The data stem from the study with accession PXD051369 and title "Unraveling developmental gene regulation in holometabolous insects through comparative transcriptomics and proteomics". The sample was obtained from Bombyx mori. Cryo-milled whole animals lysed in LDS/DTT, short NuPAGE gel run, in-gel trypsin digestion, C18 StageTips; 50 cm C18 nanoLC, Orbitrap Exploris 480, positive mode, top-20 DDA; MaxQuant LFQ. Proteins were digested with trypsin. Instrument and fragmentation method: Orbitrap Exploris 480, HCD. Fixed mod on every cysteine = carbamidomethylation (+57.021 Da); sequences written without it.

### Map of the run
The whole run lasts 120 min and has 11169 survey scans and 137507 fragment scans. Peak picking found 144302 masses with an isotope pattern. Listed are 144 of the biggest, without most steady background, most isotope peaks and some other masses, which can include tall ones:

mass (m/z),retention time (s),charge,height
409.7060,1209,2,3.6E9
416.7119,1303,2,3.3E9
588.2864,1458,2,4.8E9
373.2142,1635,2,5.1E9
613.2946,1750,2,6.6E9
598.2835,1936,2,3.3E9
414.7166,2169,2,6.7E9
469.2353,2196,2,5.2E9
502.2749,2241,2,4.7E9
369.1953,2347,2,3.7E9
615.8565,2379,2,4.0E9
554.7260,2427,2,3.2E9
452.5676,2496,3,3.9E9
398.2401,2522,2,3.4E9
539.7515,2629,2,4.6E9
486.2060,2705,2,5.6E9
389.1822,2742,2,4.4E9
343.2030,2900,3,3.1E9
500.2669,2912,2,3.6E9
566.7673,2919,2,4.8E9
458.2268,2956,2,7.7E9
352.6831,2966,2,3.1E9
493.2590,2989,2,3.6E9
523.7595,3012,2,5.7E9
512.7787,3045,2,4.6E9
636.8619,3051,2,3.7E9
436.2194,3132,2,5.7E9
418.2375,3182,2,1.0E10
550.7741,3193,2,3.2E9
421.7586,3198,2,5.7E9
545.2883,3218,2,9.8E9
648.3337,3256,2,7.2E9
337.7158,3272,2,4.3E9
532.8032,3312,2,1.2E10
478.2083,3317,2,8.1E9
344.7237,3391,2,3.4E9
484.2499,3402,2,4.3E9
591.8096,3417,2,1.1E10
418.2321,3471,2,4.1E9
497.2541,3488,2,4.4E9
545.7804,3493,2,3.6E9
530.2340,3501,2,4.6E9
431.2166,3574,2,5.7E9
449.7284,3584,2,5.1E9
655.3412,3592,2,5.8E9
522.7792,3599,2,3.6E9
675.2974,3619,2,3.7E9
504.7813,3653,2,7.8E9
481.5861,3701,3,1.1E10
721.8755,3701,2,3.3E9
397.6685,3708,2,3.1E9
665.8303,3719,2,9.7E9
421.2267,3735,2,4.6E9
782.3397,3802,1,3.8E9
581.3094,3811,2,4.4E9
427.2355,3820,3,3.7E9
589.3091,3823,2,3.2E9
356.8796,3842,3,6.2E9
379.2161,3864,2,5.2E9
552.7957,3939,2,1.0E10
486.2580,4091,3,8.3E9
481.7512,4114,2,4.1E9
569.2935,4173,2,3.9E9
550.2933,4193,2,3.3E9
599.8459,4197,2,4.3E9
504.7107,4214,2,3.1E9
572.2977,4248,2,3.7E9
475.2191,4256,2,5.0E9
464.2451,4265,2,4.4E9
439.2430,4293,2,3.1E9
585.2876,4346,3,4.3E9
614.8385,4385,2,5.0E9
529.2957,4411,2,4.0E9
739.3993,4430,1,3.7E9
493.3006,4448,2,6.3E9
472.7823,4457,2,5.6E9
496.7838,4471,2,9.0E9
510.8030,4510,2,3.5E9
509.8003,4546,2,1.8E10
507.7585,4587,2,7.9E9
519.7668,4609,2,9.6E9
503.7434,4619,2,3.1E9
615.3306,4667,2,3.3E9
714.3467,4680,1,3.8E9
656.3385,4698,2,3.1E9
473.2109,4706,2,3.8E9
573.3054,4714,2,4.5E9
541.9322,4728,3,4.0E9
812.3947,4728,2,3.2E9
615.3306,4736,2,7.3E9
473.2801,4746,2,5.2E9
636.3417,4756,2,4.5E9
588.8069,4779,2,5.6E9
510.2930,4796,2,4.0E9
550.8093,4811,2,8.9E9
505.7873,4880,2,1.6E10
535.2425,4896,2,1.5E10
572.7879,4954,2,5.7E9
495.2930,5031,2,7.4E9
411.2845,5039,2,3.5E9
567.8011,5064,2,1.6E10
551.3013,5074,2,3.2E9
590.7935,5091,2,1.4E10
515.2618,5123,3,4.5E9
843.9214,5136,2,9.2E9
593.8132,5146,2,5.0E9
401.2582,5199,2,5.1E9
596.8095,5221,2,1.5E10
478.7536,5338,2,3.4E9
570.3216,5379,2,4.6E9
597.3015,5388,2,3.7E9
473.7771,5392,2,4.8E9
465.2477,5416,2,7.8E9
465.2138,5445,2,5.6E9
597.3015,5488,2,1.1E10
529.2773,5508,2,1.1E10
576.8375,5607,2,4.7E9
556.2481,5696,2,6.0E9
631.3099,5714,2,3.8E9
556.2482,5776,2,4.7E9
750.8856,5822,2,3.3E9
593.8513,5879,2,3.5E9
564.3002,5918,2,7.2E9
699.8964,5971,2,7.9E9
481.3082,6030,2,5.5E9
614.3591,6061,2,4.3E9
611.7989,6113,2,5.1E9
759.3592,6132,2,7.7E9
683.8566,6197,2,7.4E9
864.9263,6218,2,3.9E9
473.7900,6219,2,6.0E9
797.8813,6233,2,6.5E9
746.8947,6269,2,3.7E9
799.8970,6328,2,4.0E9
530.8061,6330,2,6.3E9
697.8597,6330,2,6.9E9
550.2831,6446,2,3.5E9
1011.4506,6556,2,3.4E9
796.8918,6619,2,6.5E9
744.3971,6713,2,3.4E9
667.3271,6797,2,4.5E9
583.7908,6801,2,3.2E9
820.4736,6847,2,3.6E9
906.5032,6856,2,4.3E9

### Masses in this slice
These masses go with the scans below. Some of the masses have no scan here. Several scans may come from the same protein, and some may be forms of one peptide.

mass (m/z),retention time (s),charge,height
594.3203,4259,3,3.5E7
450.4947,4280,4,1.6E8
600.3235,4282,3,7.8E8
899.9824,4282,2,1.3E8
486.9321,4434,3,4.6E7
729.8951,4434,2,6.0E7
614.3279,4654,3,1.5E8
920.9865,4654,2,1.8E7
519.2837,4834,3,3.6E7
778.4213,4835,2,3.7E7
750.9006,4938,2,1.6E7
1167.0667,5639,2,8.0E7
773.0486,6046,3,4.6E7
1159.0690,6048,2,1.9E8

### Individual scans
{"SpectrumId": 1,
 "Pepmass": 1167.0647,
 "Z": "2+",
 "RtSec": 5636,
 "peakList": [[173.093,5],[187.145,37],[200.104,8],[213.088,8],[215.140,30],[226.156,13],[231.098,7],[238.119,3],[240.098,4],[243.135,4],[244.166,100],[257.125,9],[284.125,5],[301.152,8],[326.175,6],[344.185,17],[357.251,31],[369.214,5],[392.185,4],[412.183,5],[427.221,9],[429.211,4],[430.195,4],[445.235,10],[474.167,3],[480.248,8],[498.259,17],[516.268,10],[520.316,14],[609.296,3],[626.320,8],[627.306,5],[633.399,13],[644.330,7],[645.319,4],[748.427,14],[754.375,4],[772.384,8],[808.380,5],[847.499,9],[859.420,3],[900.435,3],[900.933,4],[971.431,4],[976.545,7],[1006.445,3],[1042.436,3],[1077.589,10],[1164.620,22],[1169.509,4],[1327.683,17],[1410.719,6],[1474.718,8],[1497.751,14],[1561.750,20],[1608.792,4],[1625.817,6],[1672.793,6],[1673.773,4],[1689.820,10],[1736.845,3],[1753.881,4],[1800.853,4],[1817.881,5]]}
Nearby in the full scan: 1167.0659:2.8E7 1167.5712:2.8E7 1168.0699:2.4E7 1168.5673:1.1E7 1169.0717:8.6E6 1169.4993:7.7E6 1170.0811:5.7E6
Peak identities: y2 at 244.17 | y3 at 357.25 | y4 at 520.32 | y5 at 633.40 | y6 at 748.43 | y7 at 847.50 | y8 at 976.55 | y9 at 1077.59 | y10 at 1164.62 | y11 at 1327.68 | y12 at 1474.72 | y13 at 1561.75 | y14 at 1689.82 | y15 at 1817.88 | b2 at 215.14 | b3 at 344.19 | b4 at 445.24 | b5 at 516.27 | b6 at 644.33 | b7 at 772.38 | b8 at 859.42 | b10 at 1169.51 | y2-H2O at 226.16 | y12-CH4SO at 1410.72 | y13-CH4SO at 1497.75 | y14-CH4SO at 1625.82 | y14-NH3 at 1672.79 | y15-CH4SO at 1753.88 | y15-NH3 at 1800.85 | y15-H2O²⁺ at 900.44 | y15-NH3²⁺ at 900.93 | b3-H2O at 326.18 | b4-H2O at 427.22 | b5-H2O at 498.26 | b6-H2O at 626.32 | b6-NH3 at 627.31 | b7-H2O at 754.38 | a2 at 187.15 | int. TA at 173.09 | int. AQ at 200.10 | int. ET-H2O at 213.09 | int. ET at 231.10 | int. LE at 243.14 | int. QQ at 257.13 | int. TAQ at 301.15 | int. DLY at 392.19 | int. TAQQ at 429.21 | int. ETAQ at 430.20
Best candidate: TLETAQQSM[+15.9949]YSTEVDLYLPK, 99%

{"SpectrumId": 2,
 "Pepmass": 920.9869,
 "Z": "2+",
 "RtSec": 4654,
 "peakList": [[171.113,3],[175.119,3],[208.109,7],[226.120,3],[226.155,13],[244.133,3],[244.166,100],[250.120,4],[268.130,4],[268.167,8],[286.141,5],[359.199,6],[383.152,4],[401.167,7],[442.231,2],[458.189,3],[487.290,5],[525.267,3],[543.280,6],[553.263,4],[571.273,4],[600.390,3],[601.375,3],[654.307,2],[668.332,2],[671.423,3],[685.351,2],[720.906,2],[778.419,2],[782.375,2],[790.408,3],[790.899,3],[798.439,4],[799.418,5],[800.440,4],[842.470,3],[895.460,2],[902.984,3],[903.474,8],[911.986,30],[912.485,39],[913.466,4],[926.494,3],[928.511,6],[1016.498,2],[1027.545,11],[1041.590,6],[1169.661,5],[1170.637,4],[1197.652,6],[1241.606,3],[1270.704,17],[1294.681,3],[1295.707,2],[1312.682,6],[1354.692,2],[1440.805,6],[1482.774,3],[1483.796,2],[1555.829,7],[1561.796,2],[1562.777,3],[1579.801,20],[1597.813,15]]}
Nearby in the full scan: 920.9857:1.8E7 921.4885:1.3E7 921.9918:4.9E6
Peak identities: y2 at 244.17 | y3 at 359.20 | y4 at 487.29 | y7 at 800.44 | y8 at 928.51 | y9 at 1041.59 | y10 at 1169.66 | y11 at 1270.70 | y13 at 1440.81 | y13²⁺ at 720.91 | y14 at 1555.83 | y14²⁺ at 778.42 | y15²⁺ at 842.47 | b2 at 286.14 | b3 at 401.17 | b4 at 458.19 | b5 at 571.27 | b8 at 913.47 | b11 at 1241.61 | b12 at 1354.69 | b13 at 1482.77 | b14 at 1597.81 | b14²⁺ at 799.42 | y2-H2O at 226.16 | b2-H2O at 268.13 | b3-H2O at 383.15 | b5-H2O at 553.26 | b6-H2O at 654.31 | b7-H2O at 782.38 | b8-H2O at 895.46 | b14-H2O at 1579.80 | b14-H2O²⁺ at 790.41 | b14-NH3²⁺ at 790.90 | a5 at 543.28 | precursor-H2O²⁺ at 911.99 | precursor-NH3²⁺ at 912.49 | int. GI at 171.11 | int. LQEA at 442.23
Best candidate: [+42.0106]-DKDGITQLQEALKDPK, 75%

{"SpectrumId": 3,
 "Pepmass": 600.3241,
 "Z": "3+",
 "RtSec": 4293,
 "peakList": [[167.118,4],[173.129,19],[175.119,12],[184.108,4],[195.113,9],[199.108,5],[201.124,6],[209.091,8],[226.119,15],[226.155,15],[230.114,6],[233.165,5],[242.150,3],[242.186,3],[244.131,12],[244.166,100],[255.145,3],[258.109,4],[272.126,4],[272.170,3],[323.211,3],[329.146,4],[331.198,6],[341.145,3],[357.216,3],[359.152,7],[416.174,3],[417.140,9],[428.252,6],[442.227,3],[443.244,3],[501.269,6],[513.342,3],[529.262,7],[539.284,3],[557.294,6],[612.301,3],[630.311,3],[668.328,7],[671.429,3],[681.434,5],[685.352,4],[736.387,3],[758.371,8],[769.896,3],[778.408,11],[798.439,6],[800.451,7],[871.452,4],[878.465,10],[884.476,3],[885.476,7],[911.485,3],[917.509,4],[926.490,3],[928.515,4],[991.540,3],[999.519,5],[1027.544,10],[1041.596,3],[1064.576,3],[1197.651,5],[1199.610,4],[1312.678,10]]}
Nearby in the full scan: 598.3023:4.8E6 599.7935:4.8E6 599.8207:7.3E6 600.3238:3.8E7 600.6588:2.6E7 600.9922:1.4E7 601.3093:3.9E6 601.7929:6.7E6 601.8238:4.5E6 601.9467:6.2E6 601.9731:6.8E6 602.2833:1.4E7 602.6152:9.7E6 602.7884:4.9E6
Peak identities: y2 at 244.17 | y7 at 800.45 | y8 at 928.52 | y9 at 1041.60 | b2 at 244.13 | b3 at 359.15 | b4 at 416.17 | b5 at 529.26 | b6 at 630.31 | b7 at 758.37 | b8 at 871.45 | b9 at 999.52 | b11 at 1199.61 | b12 at 1312.68 | b14²⁺ at 778.41 | y2-H2O at 226.16 | y8-NH3 at 911.49 | b2-H2O at 226.12 | b3-H2O at 341.15 | b6-H2O at 612.30 | b14-NH3²⁺ at 769.90 | a5 at 501.27 | int. TQ at 230.11 | int. QL at 242.15 | int. LK at 242.19 | int. QE at 258.11 | int. QEA at 329.15 | int. LKD at 357.22 | int. ALKD at 428.25 | int. LQEA at 442.23
Best candidate: DKDGITQLQEALKDPK, 99%

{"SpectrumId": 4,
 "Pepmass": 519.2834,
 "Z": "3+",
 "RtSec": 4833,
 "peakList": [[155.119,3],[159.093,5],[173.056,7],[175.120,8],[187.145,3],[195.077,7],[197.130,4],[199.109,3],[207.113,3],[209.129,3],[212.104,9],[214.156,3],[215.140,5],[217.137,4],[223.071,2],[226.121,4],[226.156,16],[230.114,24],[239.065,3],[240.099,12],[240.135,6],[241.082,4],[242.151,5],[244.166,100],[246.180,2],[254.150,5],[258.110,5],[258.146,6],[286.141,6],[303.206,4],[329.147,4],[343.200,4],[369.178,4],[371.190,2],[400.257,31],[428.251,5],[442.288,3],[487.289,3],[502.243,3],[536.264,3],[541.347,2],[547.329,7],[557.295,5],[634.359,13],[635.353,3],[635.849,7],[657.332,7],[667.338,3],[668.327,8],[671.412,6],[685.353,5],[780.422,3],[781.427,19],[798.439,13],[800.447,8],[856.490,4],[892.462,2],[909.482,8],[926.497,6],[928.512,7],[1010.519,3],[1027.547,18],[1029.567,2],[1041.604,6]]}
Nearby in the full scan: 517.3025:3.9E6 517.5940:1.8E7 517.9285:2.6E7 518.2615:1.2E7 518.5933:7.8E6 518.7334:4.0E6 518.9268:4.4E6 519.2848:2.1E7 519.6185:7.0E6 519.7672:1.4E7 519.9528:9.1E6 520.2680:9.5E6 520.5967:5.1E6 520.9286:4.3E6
Relative to scan 3, the neutral mass is about 243.12 Da lighter. The peaks in common include that scan's y2, y7, y8 and y9. Shifted by that mass: that scan's b4 to 173.06 (b2 here), b5 to 286.14 (b3 here).
Peak identities: y2 at 244.17 | y4 at 487.29 | y6 at 671.41 | y7 at 800.45 | y8 at 928.51 | y9 at 1041.60 | y11²⁺ at 635.85 | b2 at 173.06 | b3 at 286.14 | y2-H2O at 226.16 | b4-H2O at 369.18 | a3 at 258.15 | int. QEA at 329.15 | int. ITQ at 343.20 | int. ALKD at 428.25
Best candidate: DGITQLQEALKDPK, 99%
Another precursor seems to contribute: EQFSFPGVK (2+), giving y2 at 246.18 | b2 at 258.11 | y3 at 303.21 | y4 at 400.26 | y5 at 547.33 | y6 at 634.36 | y7 at 781.43 | y8 at 909.48

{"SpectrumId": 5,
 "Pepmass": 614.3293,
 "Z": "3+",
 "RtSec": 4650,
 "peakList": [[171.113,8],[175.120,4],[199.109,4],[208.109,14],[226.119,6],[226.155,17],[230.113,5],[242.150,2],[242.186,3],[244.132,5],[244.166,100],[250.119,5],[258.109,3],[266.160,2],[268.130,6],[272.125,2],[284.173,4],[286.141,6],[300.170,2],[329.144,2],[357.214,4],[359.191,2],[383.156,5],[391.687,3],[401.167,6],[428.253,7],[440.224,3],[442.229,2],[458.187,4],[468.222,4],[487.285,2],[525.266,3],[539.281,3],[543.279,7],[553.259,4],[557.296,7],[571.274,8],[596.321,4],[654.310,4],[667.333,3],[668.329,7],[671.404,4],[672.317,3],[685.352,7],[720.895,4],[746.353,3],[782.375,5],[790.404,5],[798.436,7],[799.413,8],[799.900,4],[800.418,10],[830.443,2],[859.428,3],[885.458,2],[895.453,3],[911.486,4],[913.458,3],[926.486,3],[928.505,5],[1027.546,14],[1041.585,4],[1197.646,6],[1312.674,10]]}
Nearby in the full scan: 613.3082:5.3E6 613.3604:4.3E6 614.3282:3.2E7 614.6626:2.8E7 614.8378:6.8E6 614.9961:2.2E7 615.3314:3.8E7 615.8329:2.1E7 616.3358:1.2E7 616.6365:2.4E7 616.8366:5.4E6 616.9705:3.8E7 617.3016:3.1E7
Compared with scan 3, the neutral mass is about 42.02 Da heavier. Shared peaks include scan 3's y2, y8 and y9. Shifted by that mass: that scan's b2 to 286.14, b3 to 401.17, b4 to 458.19, b5 to 571.27, b6 to 672.32.
Peak identities: y2 at 244.17 | y3 at 359.19 | y4 at 487.29 | y6 at 671.40 | y8 at 928.51 | y9 at 1041.59 | y13²⁺ at 720.90 | b2 at 286.14 | b3 at 401.17 | b4 at 458.19 | b5 at 571.27 | b6 at 672.32 | b8 at 913.46 | b14²⁺ at 799.41 | y2-H2O at 226.16 | y8-NH3 at 911.49 | b2-H2O at 268.13 | b3-H2O at 383.16 | b5-H2O at 553.26 | b6-H2O at 654.31 | b7-H2O at 782.38 | b7-H2O²⁺ at 391.69 | b8-H2O at 895.45 | b14-H2O²⁺ at 790.40 | a5 at 543.28 | int. GI at 171.11 | int. TQ at 230.11 | int. QL at 242.15 | int. LK at 242.19 | int. QE at 258.11 | int. QEA at 329.14 | int. LKD at 357.21 | int. LQEA at 442.23
Best candidate: [+42.0106]-DKDGITQLQEALKDPK, 85%

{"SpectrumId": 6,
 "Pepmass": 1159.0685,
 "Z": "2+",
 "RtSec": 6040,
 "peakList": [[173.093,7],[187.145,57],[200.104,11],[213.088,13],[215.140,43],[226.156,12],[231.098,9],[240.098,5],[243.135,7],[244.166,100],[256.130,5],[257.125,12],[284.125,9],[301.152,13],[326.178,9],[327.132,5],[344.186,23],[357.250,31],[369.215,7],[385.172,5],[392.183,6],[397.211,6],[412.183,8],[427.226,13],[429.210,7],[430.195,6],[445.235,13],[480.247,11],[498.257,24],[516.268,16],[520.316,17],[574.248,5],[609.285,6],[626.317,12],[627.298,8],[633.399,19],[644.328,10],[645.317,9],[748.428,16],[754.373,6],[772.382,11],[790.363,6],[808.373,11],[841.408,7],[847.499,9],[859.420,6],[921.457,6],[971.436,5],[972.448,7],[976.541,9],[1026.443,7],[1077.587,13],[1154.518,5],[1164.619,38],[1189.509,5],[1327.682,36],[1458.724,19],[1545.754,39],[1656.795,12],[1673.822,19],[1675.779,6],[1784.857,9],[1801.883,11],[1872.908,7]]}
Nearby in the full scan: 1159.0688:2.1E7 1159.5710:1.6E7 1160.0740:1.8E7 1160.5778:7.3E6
Compared with scan 1, this peptide measures about 15.99 Da lighter. The peaks in common include that scan's y4, y5, y6, y7, y8, y9, y10 and y11. Moved by the same mass: that scan's y12 to 1458.72, y13 to 1545.75, y14 to 1673.82, y15 to 1801.88.
Peak identities: y2 at 244.17 | y3 at 357.25 | y4 at 520.32 | y5 at 633.40 | y6 at 748.43 | y7 at 847.50 | y8 at 976.54 | y9 at 1077.59 | y10 at 1164.62 | y11 at 1327.68 | y12 at 1458.72 | y13 at 1545.75 | y14 at 1673.82 | y15 at 1801.88 | y16 at 1872.91 | b2 at 215.14 | b3 at 344.19 | b4 at 445.24 | b5 at 516.27 | b6 at 644.33 | b7 at 772.38 | b8 at 859.42 | y2-H2O at 226.16 | y14-NH3 at 1656.80 | y15-NH3 at 1784.86 | b5-H2O at 498.26 | b6-H2O at 626.32 | b6-NH3 at 627.30 | b7-H2O at 754.37 | b8-H2O at 841.41 | b9-H2O at 972.45 | a2 at 187.15 | int. TA at 173.09 | int. AQ at 200.10 | int. ET-H2O at 213.09 | int. ET at 231.10 | int. LE at 243.14 | int. QQ at 257.13 | int. TAQ at 301.15 | int. DLY at 392.18 | int. TAQQ at 429.21 | int. ETAQ at 430.20
Best candidate: TLETAQQSMYSTEVDLYLPK, 99%

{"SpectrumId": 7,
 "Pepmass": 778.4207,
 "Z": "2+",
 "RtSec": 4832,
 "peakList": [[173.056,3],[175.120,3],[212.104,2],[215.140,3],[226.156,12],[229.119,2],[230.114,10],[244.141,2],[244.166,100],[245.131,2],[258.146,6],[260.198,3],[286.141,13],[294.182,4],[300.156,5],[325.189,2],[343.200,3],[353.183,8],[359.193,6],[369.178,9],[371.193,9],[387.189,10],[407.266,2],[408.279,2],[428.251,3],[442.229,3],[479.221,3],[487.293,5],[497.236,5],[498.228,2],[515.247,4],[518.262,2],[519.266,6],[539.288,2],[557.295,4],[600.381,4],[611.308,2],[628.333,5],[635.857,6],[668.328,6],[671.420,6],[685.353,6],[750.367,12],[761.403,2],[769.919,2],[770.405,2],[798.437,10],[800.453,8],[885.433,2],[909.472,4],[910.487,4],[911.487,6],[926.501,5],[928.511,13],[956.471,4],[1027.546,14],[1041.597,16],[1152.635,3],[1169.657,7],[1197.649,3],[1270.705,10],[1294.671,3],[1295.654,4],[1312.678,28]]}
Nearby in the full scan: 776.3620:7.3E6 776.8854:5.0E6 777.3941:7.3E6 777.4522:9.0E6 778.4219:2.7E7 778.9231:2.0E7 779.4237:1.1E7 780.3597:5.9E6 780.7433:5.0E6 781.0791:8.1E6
The same neutral mass as scan 4, in a different charge state and at about the same time. Recurring here: that scan's b2, b3, y2, y4, y7, y8, y9 and y11²⁺.
Peak identities: y2 at 244.17 | y3 at 359.19 | y4 at 487.29 | y7 at 800.45 | y8 at 928.51 | y9 at 1041.60 | y10 at 1169.66 | y11 at 1270.71 | y11²⁺ at 635.86 | b2 at 173.06 | b3 at 286.14 | b4 at 387.19 | b5 at 515.25 | b6 at 628.33 | b8 at 885.43 | b9 at 956.47 | b11 at 1197.65 | b12 at 1312.68 | y2-H2O at 226.16 | y8-NH3 at 911.49 | y10-NH3 at 1152.64 | b4-H2O at 369.18 | b5-H2O at 497.24 | b6-NH3 at 611.31 | b12-H2O at 1294.67 | b12-NH3 at 1295.65 | a3 at 258.15 | int. TQ-H2O at 212.10 | int. IT at 215.14 | int. TQ at 230.11 | int. ITQ-H2O at 325.19 | int. ITQ at 343.20 | int. LQE-H2O at 353.18 | int. LQE at 371.19 | int. ALKD at 428.25 | int. LQEA at 442.23
Best candidate: DGITQLQEALKDPK, 99%

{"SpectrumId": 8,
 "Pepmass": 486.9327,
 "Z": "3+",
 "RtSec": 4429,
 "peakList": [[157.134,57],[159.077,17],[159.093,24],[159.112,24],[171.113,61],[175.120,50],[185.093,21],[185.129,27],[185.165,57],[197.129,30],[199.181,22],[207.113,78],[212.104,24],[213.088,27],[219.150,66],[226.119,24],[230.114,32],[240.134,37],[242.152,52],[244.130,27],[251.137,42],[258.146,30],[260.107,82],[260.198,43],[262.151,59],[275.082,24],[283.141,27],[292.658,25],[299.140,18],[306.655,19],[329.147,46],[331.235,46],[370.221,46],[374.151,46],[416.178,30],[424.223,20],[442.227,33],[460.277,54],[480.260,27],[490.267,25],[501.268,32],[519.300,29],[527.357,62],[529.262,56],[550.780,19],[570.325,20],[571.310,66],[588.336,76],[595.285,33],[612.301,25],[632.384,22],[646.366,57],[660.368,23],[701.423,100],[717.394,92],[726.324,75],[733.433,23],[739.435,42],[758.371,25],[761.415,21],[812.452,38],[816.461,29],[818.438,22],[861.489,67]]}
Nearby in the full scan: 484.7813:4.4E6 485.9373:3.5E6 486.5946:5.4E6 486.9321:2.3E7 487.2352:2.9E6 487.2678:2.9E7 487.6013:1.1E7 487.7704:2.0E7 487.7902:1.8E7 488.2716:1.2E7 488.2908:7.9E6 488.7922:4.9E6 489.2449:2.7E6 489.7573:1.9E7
Against scan 3, this peptide measures about 340.17 Da lighter. The peaks in common include scan 3's b2, b4, b5 and b7. Moved by the same mass: scan 3's y7 to 460.28 (y4 here), y8 to 588.34 (y5 here), y9 to 701.42 (y6 here).
Peak identities: y2 at 260.20 | y3 at 331.24 | y4 at 460.28 | y5 at 588.34 | y6 at 701.42 | b2 at 244.13 | b4 at 416.18 | b5 at 529.26 | b7 at 758.37 | y5-H2O at 570.33 | y5-NH3 at 571.31 | y7-NH3 at 812.45 | b2-H2O at 226.12 | b6-H2O at 612.30 | b6-H2O²⁺ at 306.66 | a5 at 501.27 | int. QEA at 329.15
Best candidate: DKDGITQLQEALK, 99%
Another precursor seems to contribute: LGATLAAMVK (2+), giving b2 at 171.11 | b3 at 242.15 | y5 at 519.30 | y6 at 632.38 | y7 at 733.43 | y9 at 861.49

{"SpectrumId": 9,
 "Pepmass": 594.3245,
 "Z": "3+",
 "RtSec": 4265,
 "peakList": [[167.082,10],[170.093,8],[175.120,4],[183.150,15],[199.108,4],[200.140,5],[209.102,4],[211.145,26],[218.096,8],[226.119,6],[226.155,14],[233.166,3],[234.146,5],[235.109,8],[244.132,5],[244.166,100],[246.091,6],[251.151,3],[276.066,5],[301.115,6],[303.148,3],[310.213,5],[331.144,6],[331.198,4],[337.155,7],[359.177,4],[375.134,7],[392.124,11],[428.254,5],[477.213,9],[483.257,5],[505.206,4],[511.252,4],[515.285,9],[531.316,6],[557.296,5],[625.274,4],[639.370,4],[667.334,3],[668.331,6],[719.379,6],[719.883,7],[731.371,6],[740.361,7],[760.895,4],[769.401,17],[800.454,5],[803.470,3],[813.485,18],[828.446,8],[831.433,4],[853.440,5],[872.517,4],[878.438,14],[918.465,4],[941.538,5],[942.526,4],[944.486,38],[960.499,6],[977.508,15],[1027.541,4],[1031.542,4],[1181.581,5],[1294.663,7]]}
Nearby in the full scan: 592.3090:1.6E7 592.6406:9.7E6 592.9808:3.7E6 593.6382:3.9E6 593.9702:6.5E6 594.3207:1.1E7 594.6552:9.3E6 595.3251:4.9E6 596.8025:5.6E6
Peak identities: y2 at 244.17 | y7 at 800.45 | b2 at 244.13 | b5 at 511.25 | b7 at 740.36 | b8 at 853.44 | b11 at 1181.58 | b12 at 1294.66 | b14²⁺ at 769.40 | y2-H2O at 226.16 | b2-H2O at 226.12 | b14-NH3²⁺ at 760.90 | a5 at 483.26 | int. ALKD at 428.25
Best candidate: DKD[-18.0106]GITQLQEALKDPK, 40%; or D[-18.0106]KDGITQLQEALKDPK, 35%; or DKDGIT[-18.0106]QLQEALKDPK, 10%
Localization is not certain.

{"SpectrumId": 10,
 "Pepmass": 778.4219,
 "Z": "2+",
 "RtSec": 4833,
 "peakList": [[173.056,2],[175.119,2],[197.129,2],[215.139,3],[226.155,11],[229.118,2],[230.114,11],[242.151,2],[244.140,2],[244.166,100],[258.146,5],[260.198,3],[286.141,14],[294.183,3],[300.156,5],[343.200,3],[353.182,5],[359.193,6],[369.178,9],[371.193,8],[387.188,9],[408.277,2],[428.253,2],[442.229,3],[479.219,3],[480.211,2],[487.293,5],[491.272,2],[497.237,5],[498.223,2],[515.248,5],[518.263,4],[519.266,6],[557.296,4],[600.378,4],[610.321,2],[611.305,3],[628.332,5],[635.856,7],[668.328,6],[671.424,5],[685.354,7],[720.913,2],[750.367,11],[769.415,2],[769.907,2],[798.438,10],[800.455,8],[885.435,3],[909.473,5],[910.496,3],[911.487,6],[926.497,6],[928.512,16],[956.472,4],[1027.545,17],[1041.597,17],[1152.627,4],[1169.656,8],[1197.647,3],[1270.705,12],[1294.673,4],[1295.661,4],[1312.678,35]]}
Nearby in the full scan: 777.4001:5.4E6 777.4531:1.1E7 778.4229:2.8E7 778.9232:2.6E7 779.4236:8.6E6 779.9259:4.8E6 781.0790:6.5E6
The same neutral mass as scan 4, in a different charge state and at about the same time. The peaks in common include that scan's b2, b3, y2, y4, y7, y8, y9 and y11²⁺.
Peak identities: y2 at 244.17 | y3 at 359.19 | y4 at 487.29 | y5 at 600.38 | y7 at 800.46 | y8 at 928.51 | y9 at 1041.60 | y10 at 1169.66 | y11 at 1270.71 | y11²⁺ at 635.86 | y13²⁺ at 720.91 | b2 at 173.06 | b3 at 286.14 | b4 at 387.19 | b5 at 515.25 | b6 at 628.33 | b8 at 885.44 | b9 at 956.47 | b11 at 1197.65 | b12 at 1312.68 | y2-H2O at 226.16 | y8-H2O at 910.50 | y8-NH3 at 911.49 | y10-NH3 at 1152.63 | b4-H2O at 369.18 | b5-H2O at 497.24 | b5-NH3 at 498.22 | b6-H2O at 610.32 | b6-NH3 at 611.31 | b12-H2O at 1294.67 | b12-NH3 at 1295.66 | a3 at 258.15 | precursor-H2O²⁺ at 769.42 | precursor-NH3²⁺ at 769.91 | int. IT-H2O at 197.13 | int. IT at 215.14 | int. TQ at 230.11 | int. QL at 242.15 | int. ITQ at 343.20 | int. LQE-H2O at 353.18 | int. LQE at 371.19 | int. ALKD at 428.25 | int. LQEA at 442.23
Best candidate: DGITQLQEALKDPK, 99%

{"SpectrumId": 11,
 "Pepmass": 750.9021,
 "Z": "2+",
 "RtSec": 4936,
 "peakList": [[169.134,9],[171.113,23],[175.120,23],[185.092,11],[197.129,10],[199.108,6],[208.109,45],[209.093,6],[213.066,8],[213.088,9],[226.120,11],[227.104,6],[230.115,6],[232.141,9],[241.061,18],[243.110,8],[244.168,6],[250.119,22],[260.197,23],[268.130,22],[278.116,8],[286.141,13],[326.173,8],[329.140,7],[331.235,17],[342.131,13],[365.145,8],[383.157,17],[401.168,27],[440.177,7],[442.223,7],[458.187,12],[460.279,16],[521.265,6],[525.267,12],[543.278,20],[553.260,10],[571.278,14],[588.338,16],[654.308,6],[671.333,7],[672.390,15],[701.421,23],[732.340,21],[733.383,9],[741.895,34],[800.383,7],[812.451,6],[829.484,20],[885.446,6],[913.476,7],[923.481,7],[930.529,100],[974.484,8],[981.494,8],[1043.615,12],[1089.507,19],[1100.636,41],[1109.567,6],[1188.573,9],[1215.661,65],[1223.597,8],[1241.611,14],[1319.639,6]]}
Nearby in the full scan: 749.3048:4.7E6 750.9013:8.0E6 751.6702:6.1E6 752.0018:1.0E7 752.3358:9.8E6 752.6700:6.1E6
Relative to scan 8, this peptide measures about 42.01 Da heavier. Recurring here: that scan's y2, y3, y4, y5 and y6. Shifted by that mass: scan 8's b2 to 286.14, b4 to 458.19, b5 to 571.28, b7 to 800.38.
Peak identities: y2 at 260.20 | y3 at 331.24 | y4 at 460.28 | y5 at 588.34 | y6 at 701.42 | y7 at 829.48 | y8 at 930.53 | y9 at 1043.62 | y10 at 1100.64 | y11 at 1215.66 | y12²⁺ at 672.39 | b2 at 286.14 | b3 at 401.17 | b4 at 458.19 | b5 at 571.28 | b7 at 800.38 | b8 at 913.48 | b9²⁺ at 521.27 | b11 at 1241.61 | y7-NH3 at 812.45 | b2-H2O at 268.13 | b3-H2O at 383.16 | b4-H2O at 440.18 | b5-H2O at 553.26 | b6-H2O at 654.31 | b11-H2O at 1223.60 | a5 at 543.28 | precursor-H2O²⁺ at 741.90 | int. GI at 171.11 | int. TQ at 230.12
Best candidate: [+42.0106]-DKDGITQLQEALK, 90%

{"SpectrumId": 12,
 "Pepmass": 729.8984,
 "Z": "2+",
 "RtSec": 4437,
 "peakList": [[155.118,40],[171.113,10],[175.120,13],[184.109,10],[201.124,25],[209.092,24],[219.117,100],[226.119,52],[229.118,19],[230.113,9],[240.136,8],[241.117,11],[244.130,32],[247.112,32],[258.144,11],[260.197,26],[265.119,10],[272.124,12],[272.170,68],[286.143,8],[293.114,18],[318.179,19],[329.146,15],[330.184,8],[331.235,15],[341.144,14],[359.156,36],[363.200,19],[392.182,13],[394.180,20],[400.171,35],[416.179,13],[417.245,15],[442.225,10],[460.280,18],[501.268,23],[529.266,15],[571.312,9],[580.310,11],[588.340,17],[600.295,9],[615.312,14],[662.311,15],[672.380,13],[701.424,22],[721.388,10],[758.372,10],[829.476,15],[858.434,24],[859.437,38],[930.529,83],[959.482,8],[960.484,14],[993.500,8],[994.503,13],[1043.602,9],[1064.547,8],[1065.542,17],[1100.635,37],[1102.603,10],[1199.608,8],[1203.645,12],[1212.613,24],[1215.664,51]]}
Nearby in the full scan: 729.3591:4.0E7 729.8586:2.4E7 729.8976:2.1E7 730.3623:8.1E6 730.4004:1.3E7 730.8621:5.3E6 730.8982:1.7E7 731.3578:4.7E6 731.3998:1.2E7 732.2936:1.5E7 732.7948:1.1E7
Same neutral mass as scan 8, in a different charge state and at about the same time. Shared peaks include scan 8's b4, b5, b7, y2, y3, y4, y5 and y6.
Peak identities: y2 at 260.20 | y3 at 331.24 | y4 at 460.28 | y5 at 588.34 | y6 at 701.42 | y7 at 829.48 | y8 at 930.53 | y9 at 1043.60 | y10 at 1100.64 | y11 at 1215.66 | y12²⁺ at 672.38 | b2 at 244.13 | b3 at 359.16 | b4 at 416.18 | b5 at 529.27 | b7 at 758.37 | b11 at 1199.61 | b11²⁺ at 600.30 | y5-NH3 at 571.31 | b2-H2O at 226.12 | b3-H2O at 341.14 | a5 at 501.27 | precursor-NH3²⁺ at 721.39 | int. DGI at 286.14 | int. QEA at 329.15
Best candidate: DKDGITQLQEALK, 90%
Another precursor seems to contribute: M[+15.9949]VFAADNLYVGNK (2+), giving b2 at 247.11 | y3 at 318.18 | b3 at 394.18 | y4 at 417.25 | y5 at 580.31 | y9 at 993.50 | y10 at 1064.55

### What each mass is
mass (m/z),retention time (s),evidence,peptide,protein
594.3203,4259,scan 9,DKD[-18.0106]GITQLQEALKDPK (site uncertain),Antichymotrypsin-2 (P80034)
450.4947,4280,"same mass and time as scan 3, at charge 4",DKDGITQLQEALKDPK,Antichymotrypsin-2 (P80034)
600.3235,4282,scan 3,DKDGITQLQEALKDPK,Antichymotrypsin-2 (P80034)
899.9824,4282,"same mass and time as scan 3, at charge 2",DKDGITQLQEALKDPK,Antichymotrypsin-2 (P80034)
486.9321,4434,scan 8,DKDGITQLQEALK,Antichymotrypsin-2 (P80034)
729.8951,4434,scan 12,DKDGITQLQEALK,Antichymotrypsin-2 (P80034)
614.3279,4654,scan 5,[+42.0106]-DKDGITQLQEALKDPK,Antichymotrypsin-2 (P80034)
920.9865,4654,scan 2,[+42.0106]-DKDGITQLQEALKDPK (uncertain),"Antichymotrypsin-2 (P80034), if the peptide is right"
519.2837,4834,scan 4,DGITQLQEALKDPK,Antichymotrypsin-2 (P80034)
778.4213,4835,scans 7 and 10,DGITQLQEALKDPK,Antichymotrypsin-2 (P80034)
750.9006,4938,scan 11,[+42.0106]-DKDGITQLQEALK,Antichymotrypsin-2 (P80034)
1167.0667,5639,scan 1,TLETAQQSM[+15.9949]YSTEVDLYLPK,Antichymotrypsin-2 (P80034)
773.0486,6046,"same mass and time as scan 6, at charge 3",TLETAQQSMYSTEVDLYLPK,Antichymotrypsin-2 (P80034)
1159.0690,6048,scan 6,TLETAQQSMYSTEVDLYLPK,Antichymotrypsin-2 (P80034)

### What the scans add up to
- Scans 1, 3, 4, 5, 6, 7, 8, 9, 10, 11 and 12: 4 peptides of Antichymotrypsin-2 (P80034). These scans cover residues 238-273 of its 375 residues. Scan 2 may belong here too.